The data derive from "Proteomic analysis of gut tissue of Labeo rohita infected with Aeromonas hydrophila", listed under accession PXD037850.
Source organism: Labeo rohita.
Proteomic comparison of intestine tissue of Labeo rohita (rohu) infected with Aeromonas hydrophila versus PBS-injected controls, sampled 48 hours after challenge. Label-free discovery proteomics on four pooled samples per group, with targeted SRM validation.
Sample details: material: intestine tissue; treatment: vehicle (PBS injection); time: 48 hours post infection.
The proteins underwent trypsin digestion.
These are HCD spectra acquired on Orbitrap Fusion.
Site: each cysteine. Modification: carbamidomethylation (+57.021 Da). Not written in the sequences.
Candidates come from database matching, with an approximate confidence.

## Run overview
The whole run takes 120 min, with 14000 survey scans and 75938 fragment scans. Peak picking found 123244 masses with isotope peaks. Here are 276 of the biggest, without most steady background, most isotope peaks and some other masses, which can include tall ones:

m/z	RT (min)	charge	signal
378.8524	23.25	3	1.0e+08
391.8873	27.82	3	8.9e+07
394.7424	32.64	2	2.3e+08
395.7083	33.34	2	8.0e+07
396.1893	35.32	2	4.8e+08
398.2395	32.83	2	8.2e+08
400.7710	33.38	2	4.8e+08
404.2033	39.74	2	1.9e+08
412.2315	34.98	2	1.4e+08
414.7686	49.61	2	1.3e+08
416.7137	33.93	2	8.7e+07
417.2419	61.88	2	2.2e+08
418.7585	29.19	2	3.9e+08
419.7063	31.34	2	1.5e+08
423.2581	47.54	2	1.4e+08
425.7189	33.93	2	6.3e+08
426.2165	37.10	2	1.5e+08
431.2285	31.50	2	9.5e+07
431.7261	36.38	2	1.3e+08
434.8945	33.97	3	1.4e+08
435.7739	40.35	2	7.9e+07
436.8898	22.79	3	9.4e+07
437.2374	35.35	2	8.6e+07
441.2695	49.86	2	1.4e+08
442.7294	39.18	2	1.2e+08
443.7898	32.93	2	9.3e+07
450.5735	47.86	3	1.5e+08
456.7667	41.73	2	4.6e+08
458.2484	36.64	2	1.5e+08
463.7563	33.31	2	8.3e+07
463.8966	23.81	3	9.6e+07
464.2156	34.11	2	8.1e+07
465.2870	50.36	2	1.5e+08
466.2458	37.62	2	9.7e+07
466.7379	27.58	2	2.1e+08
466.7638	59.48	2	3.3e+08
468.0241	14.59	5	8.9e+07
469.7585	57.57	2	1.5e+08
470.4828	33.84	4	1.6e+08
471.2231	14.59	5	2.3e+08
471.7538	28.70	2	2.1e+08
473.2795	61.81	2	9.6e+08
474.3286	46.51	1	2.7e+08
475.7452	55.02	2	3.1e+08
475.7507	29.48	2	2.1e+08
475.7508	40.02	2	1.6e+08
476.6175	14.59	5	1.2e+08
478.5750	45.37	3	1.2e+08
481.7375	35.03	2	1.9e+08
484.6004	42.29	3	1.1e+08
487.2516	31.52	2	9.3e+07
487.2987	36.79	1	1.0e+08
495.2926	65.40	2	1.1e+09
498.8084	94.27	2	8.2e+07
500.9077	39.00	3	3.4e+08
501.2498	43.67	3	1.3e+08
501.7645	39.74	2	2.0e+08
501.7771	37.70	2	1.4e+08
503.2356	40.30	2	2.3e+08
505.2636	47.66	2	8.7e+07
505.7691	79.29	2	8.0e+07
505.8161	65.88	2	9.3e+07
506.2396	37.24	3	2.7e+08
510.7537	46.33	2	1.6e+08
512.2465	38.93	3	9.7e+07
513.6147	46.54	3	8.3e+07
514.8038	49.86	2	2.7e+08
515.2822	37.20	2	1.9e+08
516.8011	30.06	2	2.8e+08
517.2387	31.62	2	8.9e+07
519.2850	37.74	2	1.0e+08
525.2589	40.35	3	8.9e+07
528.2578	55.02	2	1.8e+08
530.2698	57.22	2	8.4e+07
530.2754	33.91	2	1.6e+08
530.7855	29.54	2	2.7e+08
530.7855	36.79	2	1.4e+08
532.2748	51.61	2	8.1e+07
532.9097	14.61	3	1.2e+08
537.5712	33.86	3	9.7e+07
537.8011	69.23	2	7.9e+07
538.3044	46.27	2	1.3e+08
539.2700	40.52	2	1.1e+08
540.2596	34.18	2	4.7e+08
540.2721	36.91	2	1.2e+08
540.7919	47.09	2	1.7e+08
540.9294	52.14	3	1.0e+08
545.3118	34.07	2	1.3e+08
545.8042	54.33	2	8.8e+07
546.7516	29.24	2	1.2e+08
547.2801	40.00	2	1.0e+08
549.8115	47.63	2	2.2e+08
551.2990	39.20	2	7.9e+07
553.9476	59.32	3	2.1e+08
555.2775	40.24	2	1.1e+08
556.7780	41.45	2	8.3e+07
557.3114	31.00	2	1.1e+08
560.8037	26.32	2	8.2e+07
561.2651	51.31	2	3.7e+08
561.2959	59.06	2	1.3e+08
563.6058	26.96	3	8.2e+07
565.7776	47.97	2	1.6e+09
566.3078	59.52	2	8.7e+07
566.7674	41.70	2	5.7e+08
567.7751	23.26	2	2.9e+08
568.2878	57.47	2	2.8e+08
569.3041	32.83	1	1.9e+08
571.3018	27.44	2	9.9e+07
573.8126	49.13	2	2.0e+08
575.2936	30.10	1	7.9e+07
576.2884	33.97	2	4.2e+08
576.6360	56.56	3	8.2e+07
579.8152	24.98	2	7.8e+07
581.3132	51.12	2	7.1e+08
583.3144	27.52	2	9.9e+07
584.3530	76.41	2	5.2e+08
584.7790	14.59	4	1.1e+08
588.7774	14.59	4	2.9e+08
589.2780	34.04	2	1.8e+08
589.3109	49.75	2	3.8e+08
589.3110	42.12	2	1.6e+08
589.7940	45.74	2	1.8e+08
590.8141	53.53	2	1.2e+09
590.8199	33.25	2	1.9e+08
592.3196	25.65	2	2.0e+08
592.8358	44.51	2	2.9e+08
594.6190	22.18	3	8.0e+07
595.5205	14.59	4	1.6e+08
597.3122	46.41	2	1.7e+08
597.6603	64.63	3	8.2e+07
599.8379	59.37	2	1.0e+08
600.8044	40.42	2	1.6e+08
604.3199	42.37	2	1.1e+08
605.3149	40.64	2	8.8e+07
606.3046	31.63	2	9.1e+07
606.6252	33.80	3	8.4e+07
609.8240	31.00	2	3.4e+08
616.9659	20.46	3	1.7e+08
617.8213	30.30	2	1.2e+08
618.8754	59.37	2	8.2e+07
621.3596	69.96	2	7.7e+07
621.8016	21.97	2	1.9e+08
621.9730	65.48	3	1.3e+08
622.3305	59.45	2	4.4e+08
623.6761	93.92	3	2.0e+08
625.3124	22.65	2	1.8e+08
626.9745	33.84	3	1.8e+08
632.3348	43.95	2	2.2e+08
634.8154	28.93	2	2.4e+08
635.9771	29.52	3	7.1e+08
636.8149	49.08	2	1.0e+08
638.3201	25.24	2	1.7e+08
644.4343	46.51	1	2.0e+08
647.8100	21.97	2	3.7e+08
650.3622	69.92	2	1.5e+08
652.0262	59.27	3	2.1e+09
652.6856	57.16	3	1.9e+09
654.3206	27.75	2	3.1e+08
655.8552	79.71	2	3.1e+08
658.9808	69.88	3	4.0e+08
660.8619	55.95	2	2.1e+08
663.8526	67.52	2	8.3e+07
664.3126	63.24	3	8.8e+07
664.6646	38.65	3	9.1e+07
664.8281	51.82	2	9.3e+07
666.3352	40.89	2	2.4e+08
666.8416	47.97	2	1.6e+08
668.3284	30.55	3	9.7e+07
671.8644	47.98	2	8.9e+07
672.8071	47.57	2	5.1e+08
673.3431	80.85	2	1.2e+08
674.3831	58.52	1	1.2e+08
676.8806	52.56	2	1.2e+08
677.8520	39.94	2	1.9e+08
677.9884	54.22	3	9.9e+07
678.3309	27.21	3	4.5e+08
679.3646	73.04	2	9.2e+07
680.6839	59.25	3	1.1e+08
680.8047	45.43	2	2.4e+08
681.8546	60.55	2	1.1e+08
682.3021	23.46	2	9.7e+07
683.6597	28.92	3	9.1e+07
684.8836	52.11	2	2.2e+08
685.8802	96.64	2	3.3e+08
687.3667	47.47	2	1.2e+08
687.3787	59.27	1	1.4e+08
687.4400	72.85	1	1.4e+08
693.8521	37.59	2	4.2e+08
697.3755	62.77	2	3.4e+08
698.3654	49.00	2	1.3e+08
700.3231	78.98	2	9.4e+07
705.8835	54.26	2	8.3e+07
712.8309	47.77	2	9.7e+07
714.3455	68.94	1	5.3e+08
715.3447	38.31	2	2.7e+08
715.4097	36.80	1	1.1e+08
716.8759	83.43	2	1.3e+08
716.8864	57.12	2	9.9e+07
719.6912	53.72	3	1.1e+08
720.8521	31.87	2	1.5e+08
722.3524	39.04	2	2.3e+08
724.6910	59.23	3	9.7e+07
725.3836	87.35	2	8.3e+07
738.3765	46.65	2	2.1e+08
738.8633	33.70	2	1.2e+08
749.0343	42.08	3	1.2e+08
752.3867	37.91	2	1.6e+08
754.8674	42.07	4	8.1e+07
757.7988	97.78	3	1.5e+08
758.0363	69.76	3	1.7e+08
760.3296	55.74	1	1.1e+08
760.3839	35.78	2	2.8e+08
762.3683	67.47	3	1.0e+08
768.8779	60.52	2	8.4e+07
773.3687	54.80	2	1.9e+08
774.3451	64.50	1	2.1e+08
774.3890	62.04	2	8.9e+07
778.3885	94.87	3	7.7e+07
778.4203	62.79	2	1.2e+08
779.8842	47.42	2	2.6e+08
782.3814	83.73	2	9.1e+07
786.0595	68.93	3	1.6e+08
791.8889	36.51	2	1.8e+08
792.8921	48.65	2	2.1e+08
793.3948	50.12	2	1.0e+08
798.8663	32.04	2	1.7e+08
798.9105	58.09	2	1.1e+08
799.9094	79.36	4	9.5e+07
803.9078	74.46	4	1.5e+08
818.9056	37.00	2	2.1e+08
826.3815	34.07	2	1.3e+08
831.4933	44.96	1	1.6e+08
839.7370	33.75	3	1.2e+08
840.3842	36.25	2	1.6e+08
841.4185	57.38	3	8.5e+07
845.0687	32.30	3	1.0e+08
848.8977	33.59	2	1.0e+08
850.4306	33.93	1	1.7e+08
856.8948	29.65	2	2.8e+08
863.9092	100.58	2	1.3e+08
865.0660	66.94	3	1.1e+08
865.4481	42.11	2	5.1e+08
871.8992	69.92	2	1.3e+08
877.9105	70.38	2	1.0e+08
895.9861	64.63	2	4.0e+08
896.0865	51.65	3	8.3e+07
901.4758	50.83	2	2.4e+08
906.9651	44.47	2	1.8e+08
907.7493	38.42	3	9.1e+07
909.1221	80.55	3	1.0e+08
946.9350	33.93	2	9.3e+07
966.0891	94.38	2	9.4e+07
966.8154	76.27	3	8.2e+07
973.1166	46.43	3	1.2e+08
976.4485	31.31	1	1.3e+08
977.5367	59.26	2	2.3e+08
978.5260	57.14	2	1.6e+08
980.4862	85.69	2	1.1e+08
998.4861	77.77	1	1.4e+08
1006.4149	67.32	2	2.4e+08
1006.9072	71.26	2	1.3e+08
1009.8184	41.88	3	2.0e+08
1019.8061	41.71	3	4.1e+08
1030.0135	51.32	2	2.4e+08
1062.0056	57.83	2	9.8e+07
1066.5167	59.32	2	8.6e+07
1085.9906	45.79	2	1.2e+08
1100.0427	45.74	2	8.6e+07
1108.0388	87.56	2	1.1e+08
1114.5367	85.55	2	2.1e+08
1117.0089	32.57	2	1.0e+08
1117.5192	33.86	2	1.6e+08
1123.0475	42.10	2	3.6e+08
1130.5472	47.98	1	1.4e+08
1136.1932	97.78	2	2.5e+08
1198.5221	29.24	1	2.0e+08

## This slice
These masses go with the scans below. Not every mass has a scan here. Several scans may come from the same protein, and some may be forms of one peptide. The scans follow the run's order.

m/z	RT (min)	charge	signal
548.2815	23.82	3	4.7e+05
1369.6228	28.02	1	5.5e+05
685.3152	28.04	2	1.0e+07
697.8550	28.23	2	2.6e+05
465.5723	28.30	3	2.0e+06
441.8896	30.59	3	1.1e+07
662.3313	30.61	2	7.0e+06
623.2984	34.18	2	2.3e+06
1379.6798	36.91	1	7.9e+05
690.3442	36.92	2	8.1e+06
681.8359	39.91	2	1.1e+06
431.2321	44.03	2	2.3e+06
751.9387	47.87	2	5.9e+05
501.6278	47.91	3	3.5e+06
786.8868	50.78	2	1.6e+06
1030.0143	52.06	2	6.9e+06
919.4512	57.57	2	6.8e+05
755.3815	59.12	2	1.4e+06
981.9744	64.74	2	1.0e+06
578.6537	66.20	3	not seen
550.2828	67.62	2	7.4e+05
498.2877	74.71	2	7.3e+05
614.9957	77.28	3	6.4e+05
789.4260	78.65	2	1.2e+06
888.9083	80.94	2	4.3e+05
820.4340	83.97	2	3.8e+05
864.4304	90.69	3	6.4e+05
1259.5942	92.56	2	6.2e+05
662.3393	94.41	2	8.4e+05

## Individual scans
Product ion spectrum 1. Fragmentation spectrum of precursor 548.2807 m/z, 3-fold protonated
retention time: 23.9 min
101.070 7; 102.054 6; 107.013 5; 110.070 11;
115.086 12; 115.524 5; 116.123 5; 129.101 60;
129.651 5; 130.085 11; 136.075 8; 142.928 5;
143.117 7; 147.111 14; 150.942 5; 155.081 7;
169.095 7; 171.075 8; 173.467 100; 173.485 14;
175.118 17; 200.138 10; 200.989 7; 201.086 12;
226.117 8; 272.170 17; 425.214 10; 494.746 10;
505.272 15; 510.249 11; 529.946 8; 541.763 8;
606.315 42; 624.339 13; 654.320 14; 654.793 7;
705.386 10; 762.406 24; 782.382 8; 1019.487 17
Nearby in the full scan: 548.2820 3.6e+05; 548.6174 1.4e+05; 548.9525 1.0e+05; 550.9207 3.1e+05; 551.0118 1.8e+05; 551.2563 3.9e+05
Peak identities: y1 (175.12) | y5 (505.27) | y6 (606.32) | y7 (705.39) | y8 (762.41) | y10 (1019.49) | y10^2 (510.25) | b2 (200.14) | b7 (624.34) | PAG internal (226.12) | PAGAQ internal (425.21) | Q immonium (101.07)
Proposed peptides: {"AKPAGAQPCGVTSATAR": 0.90}
Source protein: Phosphatidylserine synthase (ROHU_036459, A0A498MWU9)

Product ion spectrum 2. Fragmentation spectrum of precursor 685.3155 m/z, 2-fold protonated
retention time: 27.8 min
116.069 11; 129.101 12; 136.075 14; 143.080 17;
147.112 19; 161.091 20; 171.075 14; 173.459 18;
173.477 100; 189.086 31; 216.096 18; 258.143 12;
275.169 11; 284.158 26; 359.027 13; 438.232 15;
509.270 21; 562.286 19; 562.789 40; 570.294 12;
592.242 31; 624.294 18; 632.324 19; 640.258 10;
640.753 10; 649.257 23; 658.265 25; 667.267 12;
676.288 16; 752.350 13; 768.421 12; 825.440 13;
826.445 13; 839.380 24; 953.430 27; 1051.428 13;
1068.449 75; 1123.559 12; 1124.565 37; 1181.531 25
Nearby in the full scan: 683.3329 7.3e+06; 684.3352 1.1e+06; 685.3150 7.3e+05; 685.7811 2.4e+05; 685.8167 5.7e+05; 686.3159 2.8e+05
Peak identities: y1 (147.11) | y2 (275.17) | y3 (438.23) | y4 (509.27) | y5 (624.29) | y6 (752.35) | y7 (839.38) | y8 (953.43) | y9 (1068.45) | y10 (1181.53) | b2 (189.09) | y1-H2O (129.10) | y2-NH3 (258.14) | y9-NH3 (1051.43) | b2-H2O (171.08) | b3-H2O (284.16) | a2 (161.09) | SQ internal (216.10) | Y immonium (136.08)
Proposed peptides: {"STIDNSQDAYQK": 0.99}
Source protein: 14-3-3 protein theta (H4Q32_011193, A0ABQ8LW18)

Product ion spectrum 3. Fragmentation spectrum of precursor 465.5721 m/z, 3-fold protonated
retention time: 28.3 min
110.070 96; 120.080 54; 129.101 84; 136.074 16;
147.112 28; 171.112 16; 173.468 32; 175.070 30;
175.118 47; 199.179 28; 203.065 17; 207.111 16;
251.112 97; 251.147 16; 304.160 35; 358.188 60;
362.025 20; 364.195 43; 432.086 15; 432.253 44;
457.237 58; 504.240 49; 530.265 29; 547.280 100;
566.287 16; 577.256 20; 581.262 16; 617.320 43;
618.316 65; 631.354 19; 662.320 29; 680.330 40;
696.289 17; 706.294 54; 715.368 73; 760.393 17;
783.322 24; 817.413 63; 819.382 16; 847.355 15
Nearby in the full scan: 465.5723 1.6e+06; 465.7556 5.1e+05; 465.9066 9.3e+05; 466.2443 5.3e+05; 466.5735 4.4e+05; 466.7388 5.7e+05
Peak identities: y1 (175.12) | y2 (304.16) | y3 (432.25) | y4 (547.28) | y5 (618.32) | y6 (715.37) | y6^2 (358.19) | b2 (251.11) | b3 (364.20) | b5 (566.29) | b6 (680.33) | b6-H2O (662.32) | HL internal (251.15) | H immonium (110.07)
Proposed peptides: {"[+42.0106]-AHLTTNPADKER": 0.99}
Source protein: Signal recognition particle 19 kDa protein (H4Q32_007651, A0ABQ8MGC1)

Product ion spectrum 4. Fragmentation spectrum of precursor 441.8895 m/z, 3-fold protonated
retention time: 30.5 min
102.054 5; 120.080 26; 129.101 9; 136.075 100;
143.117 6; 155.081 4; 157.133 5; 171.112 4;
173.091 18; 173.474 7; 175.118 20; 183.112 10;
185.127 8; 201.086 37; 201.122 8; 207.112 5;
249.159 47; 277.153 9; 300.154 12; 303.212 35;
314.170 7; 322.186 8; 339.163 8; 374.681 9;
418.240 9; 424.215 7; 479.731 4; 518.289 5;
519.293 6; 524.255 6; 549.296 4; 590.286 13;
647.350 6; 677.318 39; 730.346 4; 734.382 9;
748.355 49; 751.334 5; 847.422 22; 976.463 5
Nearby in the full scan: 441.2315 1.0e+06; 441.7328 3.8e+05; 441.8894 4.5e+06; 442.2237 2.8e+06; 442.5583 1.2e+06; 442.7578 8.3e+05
Peak identities: y1 (175.12) | y2 (303.21) | y3 (418.24) | y5 (590.29) | y6 (677.32) | y6^2 (339.16) | y7 (748.36) | y7^2 (374.68) | y8 (847.42) | y8^2 (424.22) | y9 (976.46) | y10^2 (524.26) | b2 (277.15) | y7-H2O (730.35) | y9-H2O^2 (479.73) | a2 (249.16) | VA-CO internal (143.12) | LA-CO internal (157.13) | VA internal (171.11) | AE-CO internal (173.09) | LA internal (185.13) | AE internal (201.09) | AEV internal (300.15) | LAE internal (314.17) | E immonium (102.05) | Y immonium (136.08)
Proposed peptides: {"YLAEVASGDDKR": 0.99}
Source protein: 14-3-3 protein theta (H4Q32_011193, A0ABQ8LW18)

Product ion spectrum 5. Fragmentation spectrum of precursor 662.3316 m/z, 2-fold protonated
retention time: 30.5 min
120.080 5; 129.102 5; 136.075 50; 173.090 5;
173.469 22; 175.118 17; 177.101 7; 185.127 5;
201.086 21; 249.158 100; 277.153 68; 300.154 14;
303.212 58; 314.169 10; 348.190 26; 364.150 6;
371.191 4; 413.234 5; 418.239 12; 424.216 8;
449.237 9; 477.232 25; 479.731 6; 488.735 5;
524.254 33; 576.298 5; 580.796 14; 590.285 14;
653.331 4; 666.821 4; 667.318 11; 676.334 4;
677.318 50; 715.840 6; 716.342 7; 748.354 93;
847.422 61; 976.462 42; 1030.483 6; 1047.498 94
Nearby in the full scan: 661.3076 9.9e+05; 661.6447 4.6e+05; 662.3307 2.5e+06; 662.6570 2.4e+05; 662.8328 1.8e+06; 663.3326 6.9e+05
Same neutral mass as scan 4, in a different charge state and at about the same time. The peaks in common include that scan's y3, y5, y6, y7, y8, y8^2, y9 and y10^2.
Peak identities: y1 (175.12) | y2 (303.21) | y3 (418.24) | y5 (590.29) | y6 (677.32) | y7 (748.35) | y8 (847.42) | y8^2 (424.22) | y9 (976.46) | y9^2 (488.74) | y10 (1047.50) | y10^2 (524.25) | y11^2 (580.80) | b2 (277.15) | b3 (348.19) | b4 (477.23) | b5 (576.30) | y9-H2O^2 (479.73) | y10-NH3 (1030.48) | a2 (249.16) | a4 (449.24) | AE-CO internal (173.09) | LA internal (185.13) | AE internal (201.09) | AEV internal (300.15) | LAE internal (314.17) | AEVA internal (371.19) | LAEV internal (413.23) | Y immonium (136.08)
Proposed peptides: {"YLAEVASGDDKR": 0.99}
Source protein: 14-3-3 protein theta (H4Q32_011193, A0ABQ8LW18)

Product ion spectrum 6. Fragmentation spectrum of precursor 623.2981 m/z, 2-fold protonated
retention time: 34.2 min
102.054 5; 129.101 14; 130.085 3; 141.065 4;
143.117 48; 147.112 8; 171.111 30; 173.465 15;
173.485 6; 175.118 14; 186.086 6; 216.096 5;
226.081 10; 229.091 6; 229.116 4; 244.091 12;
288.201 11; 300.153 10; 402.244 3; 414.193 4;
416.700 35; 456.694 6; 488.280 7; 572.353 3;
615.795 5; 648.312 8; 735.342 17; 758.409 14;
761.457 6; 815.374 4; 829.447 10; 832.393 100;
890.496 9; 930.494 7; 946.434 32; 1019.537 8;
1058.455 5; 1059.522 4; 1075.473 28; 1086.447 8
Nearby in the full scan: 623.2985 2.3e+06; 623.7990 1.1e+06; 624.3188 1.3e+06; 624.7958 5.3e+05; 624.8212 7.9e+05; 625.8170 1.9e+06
Peak identities: y1 (175.12) | y2 (288.20) | y4 (488.28) | y5 (648.31) | y6 (735.34) | y7 (832.39) | y7^2 (416.70) | y8 (946.43) | y9 (1075.47) | b2 (171.11) | b3 (300.15) | b4 (414.19) | y9-NH3 (1058.46) | a2 (143.12) | EN-CO internal (216.10) | EN-H2O internal (226.08) | VE internal (229.12) | EN internal (244.09) | E immonium (102.05)
Proposed peptides: {"AVENPSCAEIR": 0.99}
Source protein: Signal recognition particle 19 kDa protein (H4Q32_007651, A0ABQ8MGC1)

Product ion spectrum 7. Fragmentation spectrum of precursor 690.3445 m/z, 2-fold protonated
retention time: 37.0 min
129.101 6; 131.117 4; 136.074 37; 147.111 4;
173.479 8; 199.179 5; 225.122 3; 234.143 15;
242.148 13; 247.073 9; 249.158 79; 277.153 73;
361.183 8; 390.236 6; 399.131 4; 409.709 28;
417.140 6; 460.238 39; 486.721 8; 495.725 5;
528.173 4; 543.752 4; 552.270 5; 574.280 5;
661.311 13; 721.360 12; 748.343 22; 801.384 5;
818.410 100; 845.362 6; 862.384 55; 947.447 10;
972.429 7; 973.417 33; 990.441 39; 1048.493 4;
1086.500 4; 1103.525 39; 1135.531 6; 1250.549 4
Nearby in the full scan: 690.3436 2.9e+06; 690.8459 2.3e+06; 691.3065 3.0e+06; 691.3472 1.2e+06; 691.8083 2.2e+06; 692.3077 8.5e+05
Peak identities: y1 (147.11) | y2 (234.14) | y4 (460.24) | y5 (574.28) | y6 (661.31) | y7 (748.34) | y8 (862.38) | y9 (990.44) | y9^2 (495.73) | y10 (1103.53) | y10^2 (552.27) | b2 (277.15) | b3 (390.24) | y1-H2O (129.10) | y8-NH3 (845.36) | y9-H2O (972.43) | y9-NH3 (973.42) | y9-H2O^2 (486.72) | y10-NH3 (1086.50) | y10-NH3^2 (543.75) | a2 (249.16) | IQ internal (242.15) | Y immonium (136.07)
Proposed peptides: {"YLIQNSSNPESK": 0.99}
Source protein: 14-3-3 protein theta (H4Q32_011193, A0ABQ8LW18)
Probable co-eluting peptide: MDSTEPPYSQAR/2 at m/z 691.31, with b2 (247.07) | y6 (721.36) | y7 (818.41) | y8 (947.45) | y9 (1048.49) | y10 (1135.53) | y11 (1250.55)

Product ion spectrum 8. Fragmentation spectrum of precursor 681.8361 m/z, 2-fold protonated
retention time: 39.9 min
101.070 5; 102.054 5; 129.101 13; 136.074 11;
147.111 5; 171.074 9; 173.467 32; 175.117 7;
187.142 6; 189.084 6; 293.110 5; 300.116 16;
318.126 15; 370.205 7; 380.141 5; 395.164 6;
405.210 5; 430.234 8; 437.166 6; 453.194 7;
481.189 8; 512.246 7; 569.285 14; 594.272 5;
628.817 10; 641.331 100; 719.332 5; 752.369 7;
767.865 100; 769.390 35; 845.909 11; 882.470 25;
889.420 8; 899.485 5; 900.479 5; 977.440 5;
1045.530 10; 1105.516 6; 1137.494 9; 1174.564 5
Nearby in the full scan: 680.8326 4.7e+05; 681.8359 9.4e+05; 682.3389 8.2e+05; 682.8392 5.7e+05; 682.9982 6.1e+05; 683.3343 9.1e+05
Peak identities: y1 (175.12) | y4 (430.23) | y6 (641.33) | y7 (769.39) | y8 (882.47) | y9 (1045.53) | y10 (1174.56) | b2 (189.08) | b3 (318.13) | b4 (481.19) | b5 (594.27) | y7-NH3 (752.37) | b2-H2O (171.07) | b3-H2O (300.12) | a4 (453.19) | EY internal (293.11) | SEY internal (380.14) | YLQ internal (405.21) | Q immonium (101.07) | E immonium (102.05) | Y immonium (136.07)
Proposed peptides: {"TSEYLQPNPASR": 0.99}
Source protein: Endophilin-A2 (ROHU_014878, A0A498NS04)

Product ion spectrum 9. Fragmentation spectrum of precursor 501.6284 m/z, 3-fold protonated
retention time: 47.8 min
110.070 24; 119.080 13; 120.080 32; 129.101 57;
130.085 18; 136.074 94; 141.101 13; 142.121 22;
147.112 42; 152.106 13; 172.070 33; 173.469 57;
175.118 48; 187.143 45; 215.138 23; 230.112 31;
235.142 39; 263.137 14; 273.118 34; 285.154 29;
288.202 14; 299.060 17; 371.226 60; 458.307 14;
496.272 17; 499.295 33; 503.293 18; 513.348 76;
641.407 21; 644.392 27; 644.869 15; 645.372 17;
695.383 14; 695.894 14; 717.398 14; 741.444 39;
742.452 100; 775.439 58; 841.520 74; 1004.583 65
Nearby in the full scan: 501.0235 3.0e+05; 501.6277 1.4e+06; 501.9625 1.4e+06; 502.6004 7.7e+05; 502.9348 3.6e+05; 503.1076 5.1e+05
Peak identities: y1 (175.12) | y4 (513.35) | y5 (641.41) | y6 (742.45) | y7 (841.52) | y8 (1004.58) | y11^2 (644.87) | b2 (215.14) | a2 (187.14) | GN internal (172.07) | TQ internal (230.11) | YV-CO internal (235.14) | YV internal (263.14) | TGN internal (273.12) | GNL internal (285.15) | Y immonium (136.07) | y11^2 M+1 (645.37)
Proposed peptides: {"LTGNLYVTQPLKR": 0.99}
Source protein: Cadherin-1 (H4Q32_001085, A0ABQ8MHA8)

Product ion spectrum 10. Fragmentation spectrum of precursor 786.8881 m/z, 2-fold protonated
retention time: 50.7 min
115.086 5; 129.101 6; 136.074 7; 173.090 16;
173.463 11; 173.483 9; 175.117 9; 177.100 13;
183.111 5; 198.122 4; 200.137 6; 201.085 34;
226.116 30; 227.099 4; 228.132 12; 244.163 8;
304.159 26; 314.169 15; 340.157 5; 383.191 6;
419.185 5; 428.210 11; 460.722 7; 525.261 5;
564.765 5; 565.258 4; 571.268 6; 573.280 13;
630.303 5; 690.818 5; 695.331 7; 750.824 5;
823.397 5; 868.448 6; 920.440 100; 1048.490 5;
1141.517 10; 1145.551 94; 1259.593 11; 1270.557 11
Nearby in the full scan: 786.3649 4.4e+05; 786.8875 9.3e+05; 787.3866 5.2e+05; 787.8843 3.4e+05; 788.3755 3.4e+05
Peak identities: y1 (175.12) | y2 (304.16) | y3 (419.19) | y5 (695.33) | y6 (823.40) | y7 (920.44) | y7^2 (460.72) | y8 (1048.49) | y9 (1145.55) | y9^2 (573.28) | y10 (1259.59) | y10^2 (630.30) | b2 (201.09) | b3 (314.17) | b4 (428.21) | b5 (525.26) | y9-NH3^2 (564.77) | a2 (173.09) | PQ-CO internal (198.12) | LN-CO internal (200.14) | PQ internal (226.12) | LN internal (228.13) | NPQ internal (340.16) | Y immonium (136.07)
Proposed peptides: {"AELNPQPQYIDER": 0.99}
Source protein: threonine--tRNA ligase (ROHU_004160, A0A498NQZ7)

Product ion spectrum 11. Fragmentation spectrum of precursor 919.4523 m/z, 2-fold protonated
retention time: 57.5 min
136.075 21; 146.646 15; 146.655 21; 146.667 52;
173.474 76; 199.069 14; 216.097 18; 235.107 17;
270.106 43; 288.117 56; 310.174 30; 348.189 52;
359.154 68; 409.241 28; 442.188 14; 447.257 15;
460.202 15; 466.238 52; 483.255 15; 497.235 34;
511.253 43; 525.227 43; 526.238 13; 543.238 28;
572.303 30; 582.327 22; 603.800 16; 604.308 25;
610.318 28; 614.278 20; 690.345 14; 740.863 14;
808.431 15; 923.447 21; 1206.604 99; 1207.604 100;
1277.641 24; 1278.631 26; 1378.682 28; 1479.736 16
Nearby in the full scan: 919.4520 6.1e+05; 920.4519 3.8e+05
Peak identities: y4 (466.24) | y7 (808.43) | y8 (923.45) | y11 (1206.60) | y11^2 (603.80) | y12 (1277.64) | y13 (1378.68) | y14 (1479.74) | b3 (288.12) | b4 (359.15) | b5 (460.20) | b2-H2O (199.07) | b3-H2O (270.11) | b5-H2O (442.19) | b6-H2O (543.24) | b7-H2O (614.28) | FS internal (235.11) | y11 M+1 (1207.60)
Proposed peptides: {"[+42.0106]-SSAATTAPSVDKVDGFSR": 0.90}
Source protein: Serine/threonine protein phosphatase 2A regulatory subunit (H4Q32_014674, A0ABQ8LML6)

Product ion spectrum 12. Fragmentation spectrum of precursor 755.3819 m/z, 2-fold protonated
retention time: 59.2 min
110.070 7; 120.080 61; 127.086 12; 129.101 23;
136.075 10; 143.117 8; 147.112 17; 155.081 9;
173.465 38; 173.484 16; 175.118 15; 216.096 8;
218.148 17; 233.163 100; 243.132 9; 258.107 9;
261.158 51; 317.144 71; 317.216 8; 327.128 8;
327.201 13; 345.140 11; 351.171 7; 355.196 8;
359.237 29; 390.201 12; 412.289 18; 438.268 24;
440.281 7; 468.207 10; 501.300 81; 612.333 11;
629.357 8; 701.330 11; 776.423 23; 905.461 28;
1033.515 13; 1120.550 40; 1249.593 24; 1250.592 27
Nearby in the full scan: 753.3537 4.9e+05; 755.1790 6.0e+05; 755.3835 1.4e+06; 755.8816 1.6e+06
Peak identities: y1 (147.11) | y2 (218.15) | y3 (317.22) | y5 (501.30) | y6 (629.36) | y7 (776.42) | y8 (905.46) | y9 (1033.52) | y10 (1120.55) | y11 (1249.59) | b2 (261.16) | b3 (390.20) | y1-H2O (129.10) | y6-NH3 (612.33) | a2 (233.16) | SQ internal (216.10) | LE internal (243.13) | QE internal (258.11) | ESQ-H2O internal (327.13) | ESQ internal (345.14) | PSVA internal (355.20) | F immonium (120.08) | y11 M+1 (1250.59)
Proposed peptides: {"FLESQEFQPSVAK": 0.99}
Source protein: Serine/threonine protein phosphatase 2A regulatory subunit (H4Q32_014674, A0ABQ8LML6)

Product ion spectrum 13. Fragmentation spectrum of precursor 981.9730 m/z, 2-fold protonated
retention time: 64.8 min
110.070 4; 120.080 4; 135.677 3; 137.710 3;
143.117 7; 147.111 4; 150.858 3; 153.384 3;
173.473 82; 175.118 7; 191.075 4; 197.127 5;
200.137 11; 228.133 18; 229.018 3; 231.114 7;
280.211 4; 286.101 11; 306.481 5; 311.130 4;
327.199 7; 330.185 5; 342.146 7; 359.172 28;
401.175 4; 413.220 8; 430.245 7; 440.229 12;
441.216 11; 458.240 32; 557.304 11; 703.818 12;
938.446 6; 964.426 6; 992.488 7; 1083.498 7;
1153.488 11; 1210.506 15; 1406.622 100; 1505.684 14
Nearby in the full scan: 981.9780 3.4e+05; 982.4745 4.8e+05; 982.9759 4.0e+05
Peak identities: y1 (175.12) | y9 (1153.49) | y10 (1210.51) | y12 (1406.62) | y12^2 (703.82) | y13 (1505.68) | b2 (228.13) | b3 (359.17) | b4 (458.24) | b5 (557.30) | b3-NH3 (342.15) | b4-H2O (440.23) | b4-NH3 (441.22) | a2 (200.14) | a4 (430.25) | VP internal (197.13) | VM internal (231.11) | VMV internal (330.19)
Proposed peptides: {"QVMVVPVGPTCEEYAQR": 0.90}
Source protein: threonine--tRNA ligase (ROHU_004160, A0A498NQZ7)

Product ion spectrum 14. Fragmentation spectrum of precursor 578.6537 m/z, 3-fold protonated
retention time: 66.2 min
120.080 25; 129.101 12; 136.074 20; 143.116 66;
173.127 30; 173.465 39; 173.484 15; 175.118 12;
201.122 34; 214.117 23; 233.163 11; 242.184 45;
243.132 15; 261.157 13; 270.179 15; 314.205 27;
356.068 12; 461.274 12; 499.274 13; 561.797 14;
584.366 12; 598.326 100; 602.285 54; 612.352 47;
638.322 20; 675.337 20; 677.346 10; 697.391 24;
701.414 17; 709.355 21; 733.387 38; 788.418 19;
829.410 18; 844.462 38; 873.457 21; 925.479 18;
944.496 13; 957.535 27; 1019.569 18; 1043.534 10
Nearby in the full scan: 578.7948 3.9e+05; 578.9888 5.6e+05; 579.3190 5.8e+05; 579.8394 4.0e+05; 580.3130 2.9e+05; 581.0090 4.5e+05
Peak identities: y1 (175.12) | y5 (602.29) | y7 (829.41) | y10^2 (561.80) | b4 (499.27) | b5 (612.35) | b9 (1019.57) | a5 (584.37)
Proposed peptides: {"RGWVIPPVNIPENSR": 0.90}
Source protein: Cadherin-1 (H4Q32_001085, A0ABQ8MHA8)

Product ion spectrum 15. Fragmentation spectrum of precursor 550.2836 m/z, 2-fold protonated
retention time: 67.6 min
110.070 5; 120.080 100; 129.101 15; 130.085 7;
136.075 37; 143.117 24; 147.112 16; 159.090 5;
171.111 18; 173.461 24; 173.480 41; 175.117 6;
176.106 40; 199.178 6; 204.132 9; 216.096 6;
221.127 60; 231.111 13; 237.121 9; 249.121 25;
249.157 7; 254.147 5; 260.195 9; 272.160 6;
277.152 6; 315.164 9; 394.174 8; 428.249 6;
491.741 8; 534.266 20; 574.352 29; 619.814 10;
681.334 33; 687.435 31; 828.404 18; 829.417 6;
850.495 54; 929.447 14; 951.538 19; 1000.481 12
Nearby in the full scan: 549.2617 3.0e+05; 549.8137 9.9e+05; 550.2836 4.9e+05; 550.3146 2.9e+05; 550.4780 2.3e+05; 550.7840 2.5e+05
Peak identities: y1 (147.11) | y2 (204.13) | y5 (534.27) | y6 (681.33) | y7 (828.40) | y8 (929.45) | y9 (1000.48) | b2 (171.11) | b3 (272.16) | y1-H2O (129.10) | y1-NH3 (130.09) | y9-H2O^2 (491.74) | b3-H2O (254.15) | a2 (143.12) | F immonium (120.08)
Proposed peptides: {"VATFFGCIGK": 0.99}
Source protein: Adenosine kinase (ROHU_019829, A0A498N453)
Probable co-eluting peptide: FTYLSQVLK/2 at m/z 549.81, with b2 (249.12) | y2 (260.20) | y5 (574.35) | y6 (687.44) | y7 (850.50) | y8 (951.54)

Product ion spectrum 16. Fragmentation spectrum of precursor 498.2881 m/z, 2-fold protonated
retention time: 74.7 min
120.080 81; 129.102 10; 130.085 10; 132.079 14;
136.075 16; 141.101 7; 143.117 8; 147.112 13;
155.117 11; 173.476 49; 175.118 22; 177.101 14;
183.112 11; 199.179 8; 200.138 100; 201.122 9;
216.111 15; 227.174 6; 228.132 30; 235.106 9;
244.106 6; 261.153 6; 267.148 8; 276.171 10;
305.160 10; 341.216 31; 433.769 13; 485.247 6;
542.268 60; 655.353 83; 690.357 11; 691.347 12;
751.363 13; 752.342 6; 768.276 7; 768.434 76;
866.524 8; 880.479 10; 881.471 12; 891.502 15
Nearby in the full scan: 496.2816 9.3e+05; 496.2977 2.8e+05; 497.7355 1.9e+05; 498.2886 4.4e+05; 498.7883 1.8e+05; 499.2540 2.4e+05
Peak identities: y1 (175.12) | y3 (485.25) | y4 (542.27) | y5 (655.35) | y6 (768.43) | b2 (228.13) | b3 (341.22) | y2-NH3 (305.16) | a2 (200.14) | LL-CO internal (199.18) | LL internal (227.17) | F immonium (120.08) | Y immonium (136.08)
Proposed peptides: {"NLLIGYFR": 0.90}
Source protein: a variant or close relative of Carboxylic ester hydrolase (H4Q32_019641, A0ABQ8LLJ0)

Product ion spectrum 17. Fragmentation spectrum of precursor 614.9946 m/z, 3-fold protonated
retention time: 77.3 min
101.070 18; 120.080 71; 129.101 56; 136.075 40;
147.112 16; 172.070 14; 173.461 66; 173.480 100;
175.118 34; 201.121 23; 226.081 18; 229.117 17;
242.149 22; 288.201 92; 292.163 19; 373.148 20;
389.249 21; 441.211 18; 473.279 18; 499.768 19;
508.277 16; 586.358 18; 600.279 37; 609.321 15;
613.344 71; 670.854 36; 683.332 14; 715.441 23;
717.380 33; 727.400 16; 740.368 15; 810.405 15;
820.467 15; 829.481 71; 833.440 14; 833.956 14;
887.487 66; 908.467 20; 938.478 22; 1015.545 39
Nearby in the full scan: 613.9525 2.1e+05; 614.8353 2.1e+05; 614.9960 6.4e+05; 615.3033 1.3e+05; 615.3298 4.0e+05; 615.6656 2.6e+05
Peak identities: y1 (175.12) | y2 (288.20) | y6 (717.38) | y8 (887.49) | y9 (1015.55) | y9^2 (508.28) | y11^2 (613.34) | y12^2 (670.85) | y13^2 (727.40) | y9-NH3^2 (499.77) | b2-NH3 (226.08) | b3-NH3 (373.15) | b5-H2O (600.28) | b7-H2O (810.41) | a1 (101.07) | precursor-NH3^3 (609.32) | ID-CO internal (201.12) | ID internal (229.12) | LQ internal (242.15) | F immonium (120.08)
Proposed peptides: {"QNFIDPLQGLADKDLR": 0.99}
Source protein: Endophilin-A2 (ROHU_014878, A0A498NS04)

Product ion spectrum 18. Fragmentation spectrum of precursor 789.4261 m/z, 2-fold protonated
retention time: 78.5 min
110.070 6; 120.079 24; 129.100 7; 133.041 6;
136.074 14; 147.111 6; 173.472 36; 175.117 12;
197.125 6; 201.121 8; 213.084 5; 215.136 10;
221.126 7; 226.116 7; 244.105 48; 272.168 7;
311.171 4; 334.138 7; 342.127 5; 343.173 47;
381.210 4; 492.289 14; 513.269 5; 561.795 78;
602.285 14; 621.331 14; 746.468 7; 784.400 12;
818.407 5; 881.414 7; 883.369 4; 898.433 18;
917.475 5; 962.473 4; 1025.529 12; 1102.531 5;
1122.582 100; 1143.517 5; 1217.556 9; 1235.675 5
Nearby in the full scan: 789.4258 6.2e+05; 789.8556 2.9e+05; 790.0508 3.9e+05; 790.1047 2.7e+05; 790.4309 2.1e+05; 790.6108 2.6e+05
Relative to scan 14, this peptide measures about 156.10 Da lighter. Shared peaks include scan 14's y1, y5 and y10^2. Shifted by that mass: that scan's b4 to 343.17 (b3 here).
Peak identities: y1 (175.12) | y5 (602.29) | y9 (1025.53) | y9^2 (513.27) | y10 (1122.58) | y10^2 (561.80) | y11 (1235.68) | b2 (244.11) | b3 (343.17) | PV internal (197.13) | PVN internal (311.17)
Proposed peptides: {"GWVIPPVNIPENSR": 0.90}
Source protein: Cadherin-1 (H4Q32_001085, A0ABQ8MHA8)

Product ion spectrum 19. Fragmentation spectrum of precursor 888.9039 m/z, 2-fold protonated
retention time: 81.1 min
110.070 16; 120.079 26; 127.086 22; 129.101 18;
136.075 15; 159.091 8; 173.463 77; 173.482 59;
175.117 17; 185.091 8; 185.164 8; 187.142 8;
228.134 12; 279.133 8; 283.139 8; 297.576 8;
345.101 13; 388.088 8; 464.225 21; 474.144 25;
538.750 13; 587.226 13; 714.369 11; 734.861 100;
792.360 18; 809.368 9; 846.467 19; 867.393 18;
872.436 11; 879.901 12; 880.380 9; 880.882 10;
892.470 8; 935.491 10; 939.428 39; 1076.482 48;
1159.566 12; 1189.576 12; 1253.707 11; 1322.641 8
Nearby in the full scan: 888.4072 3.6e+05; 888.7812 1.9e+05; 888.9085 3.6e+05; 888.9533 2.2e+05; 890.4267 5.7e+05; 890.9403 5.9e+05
Peak identities: none
Proposed peptides: none found

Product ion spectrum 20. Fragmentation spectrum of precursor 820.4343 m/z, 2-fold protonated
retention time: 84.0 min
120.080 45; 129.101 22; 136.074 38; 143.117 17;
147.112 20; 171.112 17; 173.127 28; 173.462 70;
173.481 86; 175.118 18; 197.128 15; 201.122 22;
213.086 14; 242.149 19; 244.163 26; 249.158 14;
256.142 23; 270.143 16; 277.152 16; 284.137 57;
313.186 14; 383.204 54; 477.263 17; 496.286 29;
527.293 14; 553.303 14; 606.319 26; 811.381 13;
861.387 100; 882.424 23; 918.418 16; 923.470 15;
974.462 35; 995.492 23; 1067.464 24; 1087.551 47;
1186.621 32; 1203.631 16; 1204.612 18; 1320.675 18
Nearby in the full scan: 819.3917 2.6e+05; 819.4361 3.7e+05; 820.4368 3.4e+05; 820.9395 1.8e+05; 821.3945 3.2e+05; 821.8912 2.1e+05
Peak identities: y1 (147.11) | y5 (477.26) | y9 (861.39) | y10 (974.46) | y11 (1087.55) | y12 (1186.62) | b2 (171.11) | b5 (553.30) | y1-H2O (129.10) | a2 (143.12) | VPW internal (383.20) | PWVI internal (496.29)
Proposed peptides: {"AVPWVILPDGDGSVSK": 0.90}
Source protein: Galectin-3-binding A-like protein (ROHU_028887, A0A498M3M0)

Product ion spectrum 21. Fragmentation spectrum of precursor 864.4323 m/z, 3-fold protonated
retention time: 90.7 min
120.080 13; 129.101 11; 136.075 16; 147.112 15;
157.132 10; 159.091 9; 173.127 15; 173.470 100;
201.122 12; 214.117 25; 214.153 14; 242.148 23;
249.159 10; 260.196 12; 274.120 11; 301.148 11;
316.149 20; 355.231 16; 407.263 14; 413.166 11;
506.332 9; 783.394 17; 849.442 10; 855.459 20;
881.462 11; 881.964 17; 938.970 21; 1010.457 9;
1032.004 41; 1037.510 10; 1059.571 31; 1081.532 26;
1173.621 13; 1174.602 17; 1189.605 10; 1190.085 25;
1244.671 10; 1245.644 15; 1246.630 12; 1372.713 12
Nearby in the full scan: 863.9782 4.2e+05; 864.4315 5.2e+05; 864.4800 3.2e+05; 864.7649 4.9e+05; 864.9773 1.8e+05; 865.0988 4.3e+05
Peak identities: y1 (147.11) | y2 (260.20) | y3 (407.26) | y4 (506.33) | y15^2 (881.46) | y16^2 (938.97) | y17^2 (1032.00) | y18^2 (1081.53) | b2 (214.12) | b3 (301.15) | y1-H2O (129.10) | y7-NH3 (849.44) | b4-NH3 (413.17) | SEV internal (316.15) | F immonium (120.08) | W immonium (159.09) | y15^2 M+1 (881.96)
Proposed peptides: {"VNSEVWDLDRPLEGDCSIVFLK": 0.99}
Source protein: threonine--tRNA ligase (ROHU_004160, A0A498NQZ7)

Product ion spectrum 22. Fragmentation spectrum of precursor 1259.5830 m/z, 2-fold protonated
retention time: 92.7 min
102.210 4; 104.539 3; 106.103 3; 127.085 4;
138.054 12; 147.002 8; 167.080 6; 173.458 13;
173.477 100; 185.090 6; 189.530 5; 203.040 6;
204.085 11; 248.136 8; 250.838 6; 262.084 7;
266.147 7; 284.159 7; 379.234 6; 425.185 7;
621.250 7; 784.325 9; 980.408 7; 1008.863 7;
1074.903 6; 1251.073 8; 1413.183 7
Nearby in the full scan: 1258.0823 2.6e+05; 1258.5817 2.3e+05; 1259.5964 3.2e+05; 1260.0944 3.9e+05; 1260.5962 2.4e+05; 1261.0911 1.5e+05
Peak identities: none
Proposed peptides: unassigned

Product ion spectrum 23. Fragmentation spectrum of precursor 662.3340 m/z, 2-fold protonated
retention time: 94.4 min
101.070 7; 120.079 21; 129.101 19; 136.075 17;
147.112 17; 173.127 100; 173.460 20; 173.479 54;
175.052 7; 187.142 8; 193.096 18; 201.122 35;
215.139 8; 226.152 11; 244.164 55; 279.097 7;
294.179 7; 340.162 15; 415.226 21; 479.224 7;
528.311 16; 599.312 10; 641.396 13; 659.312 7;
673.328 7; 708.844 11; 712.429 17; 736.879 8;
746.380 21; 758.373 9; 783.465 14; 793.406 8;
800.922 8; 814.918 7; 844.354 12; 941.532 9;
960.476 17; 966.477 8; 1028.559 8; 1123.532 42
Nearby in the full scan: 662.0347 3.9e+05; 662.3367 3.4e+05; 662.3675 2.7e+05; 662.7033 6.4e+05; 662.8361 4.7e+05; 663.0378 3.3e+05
Peak identities: y1 (147.11) | y2 (294.18) | y5 (599.31) | y6 (746.38) | y8 (960.48) | y9 (1123.53) | b2 (201.12) | y1-H2O (129.10) | a2 (173.13) | YD internal (279.10) | F immonium (120.08) | Y immonium (136.08)
Proposed peptides: {"TVYDVFGFTFK": 0.99}
Source protein: threonine--tRNA ligase (ROHU_004160, A0A498NQZ7)

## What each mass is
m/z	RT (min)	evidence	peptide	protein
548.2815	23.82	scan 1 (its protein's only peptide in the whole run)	AKPAGAQPCGVTSATAR	Phosphatidylserine synthase (A0A498MWU9) (rests on one peptide)
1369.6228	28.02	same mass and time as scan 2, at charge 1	STIDNSQDAYQK	14-3-3 protein theta (A0ABQ8LW18)
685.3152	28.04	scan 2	STIDNSQDAYQK	14-3-3 protein theta (A0ABQ8LW18)
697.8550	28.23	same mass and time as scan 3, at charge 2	[+42.0106]-AHLTTNPADKER	Signal recognition particle 19 kDa protein (A0ABQ8MGC1)
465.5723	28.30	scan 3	[+42.0106]-AHLTTNPADKER	Signal recognition particle 19 kDa protein (A0ABQ8MGC1)
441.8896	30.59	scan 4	YLAEVASGDDKR	14-3-3 protein theta (A0ABQ8LW18)
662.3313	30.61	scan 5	YLAEVASGDDKR	14-3-3 protein theta (A0ABQ8LW18)
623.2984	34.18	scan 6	AVENPSCAEIR	Signal recognition particle 19 kDa protein (A0ABQ8MGC1)
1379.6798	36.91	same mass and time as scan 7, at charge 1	YLIQNSSNPESK	14-3-3 protein theta (A0ABQ8LW18)
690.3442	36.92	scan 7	YLIQNSSNPESK	14-3-3 protein theta (A0ABQ8LW18)
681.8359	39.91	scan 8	TSEYLQPNPASR	Endophilin-A2 (A0A498NS04)
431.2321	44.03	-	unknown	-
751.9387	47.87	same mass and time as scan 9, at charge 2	LTGNLYVTQPLKR	Cadherin-1 (A0ABQ8MHA8)
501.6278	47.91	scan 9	LTGNLYVTQPLKR	Cadherin-1 (A0ABQ8MHA8)
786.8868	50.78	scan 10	AELNPQPQYIDER	threonine--tRNA ligase (A0A498NQZ7)
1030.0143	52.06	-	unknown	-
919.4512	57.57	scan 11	[+42.0106]-SSAATTAPSVDKVDGFSR	Serine/threonine protein phosphatase 2A regulatory subunit (A0ABQ8LML6)
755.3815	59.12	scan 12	FLESQEFQPSVAK	Serine/threonine protein phosphatase 2A regulatory subunit (A0ABQ8LML6)
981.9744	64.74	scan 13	QVMVVPVGPTCEEYAQR	threonine--tRNA ligase (A0A498NQZ7)
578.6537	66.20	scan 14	RGWVIPPVNIPENSR	Cadherin-1 (A0ABQ8MHA8)
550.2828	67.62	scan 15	VATFFGCIGK	Adenosine kinase (A0A498N453)
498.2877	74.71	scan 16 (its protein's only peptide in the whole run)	NLLIGYFR	a variant or close relative of Carboxylic ester hydrolase (A0ABQ8LLJ0) (rests on one peptide)
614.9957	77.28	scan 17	QNFIDPLQGLADKDLR	Endophilin-A2 (A0A498NS04)
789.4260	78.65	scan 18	GWVIPPVNIPENSR	Cadherin-1 (A0ABQ8MHA8)
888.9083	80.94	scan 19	unknown	-
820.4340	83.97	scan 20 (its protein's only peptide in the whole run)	AVPWVILPDGDGSVSK	Galectin-3-binding A-like protein (A0A498M3M0) (rests on one peptide)
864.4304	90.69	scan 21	VNSEVWDLDRPLEGDCSIVFLK	threonine--tRNA ligase (A0A498NQZ7)
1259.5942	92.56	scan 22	unknown	-
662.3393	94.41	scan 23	TVYDVFGFTFK	threonine--tRNA ligase (A0A498NQZ7)

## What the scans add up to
- Scans 2, 4, 5 and 7: 3 peptides of 14-3-3 protein theta (H4Q32_011193, A0ABQ8LW18). These scans cover residues 104-115 and 128-151 of its 245 residues.
- Scans 3 and 6: 2 peptides of Signal recognition particle 19 kDa protein (H4Q32_007651, A0ABQ8MGC1). These scans cover residues 2-13 and 39-49 of its 141 residues.
- Scans 8 and 17: 2 peptides of Endophilin-A2 (ROHU_014878, A0A498NS04). These scans cover residues 39-50 and 122-137 of its 336 residues.
- Scans 9, 14 and 18: 3 peptides of Cadherin-1 (H4Q32_001085, A0ABQ8MHA8). These scans cover residues 82-96 and 138-150 of its 432 residues.
- Scans 10, 13, 21 and 23: 4 peptides of threonine--tRNA ligase (ROHU_004160, A0A498NQZ7). These scans cover residues 40-52, 117-138, 463-473 and 598-614 of its 701 residues.
- Scans 11 and 12: 2 peptides of Serine/threonine protein phosphatase 2A regulatory subunit (H4Q32_014674, A0ABQ8LML6). These scans cover residues 78-95 and 237-249 of its 544 residues.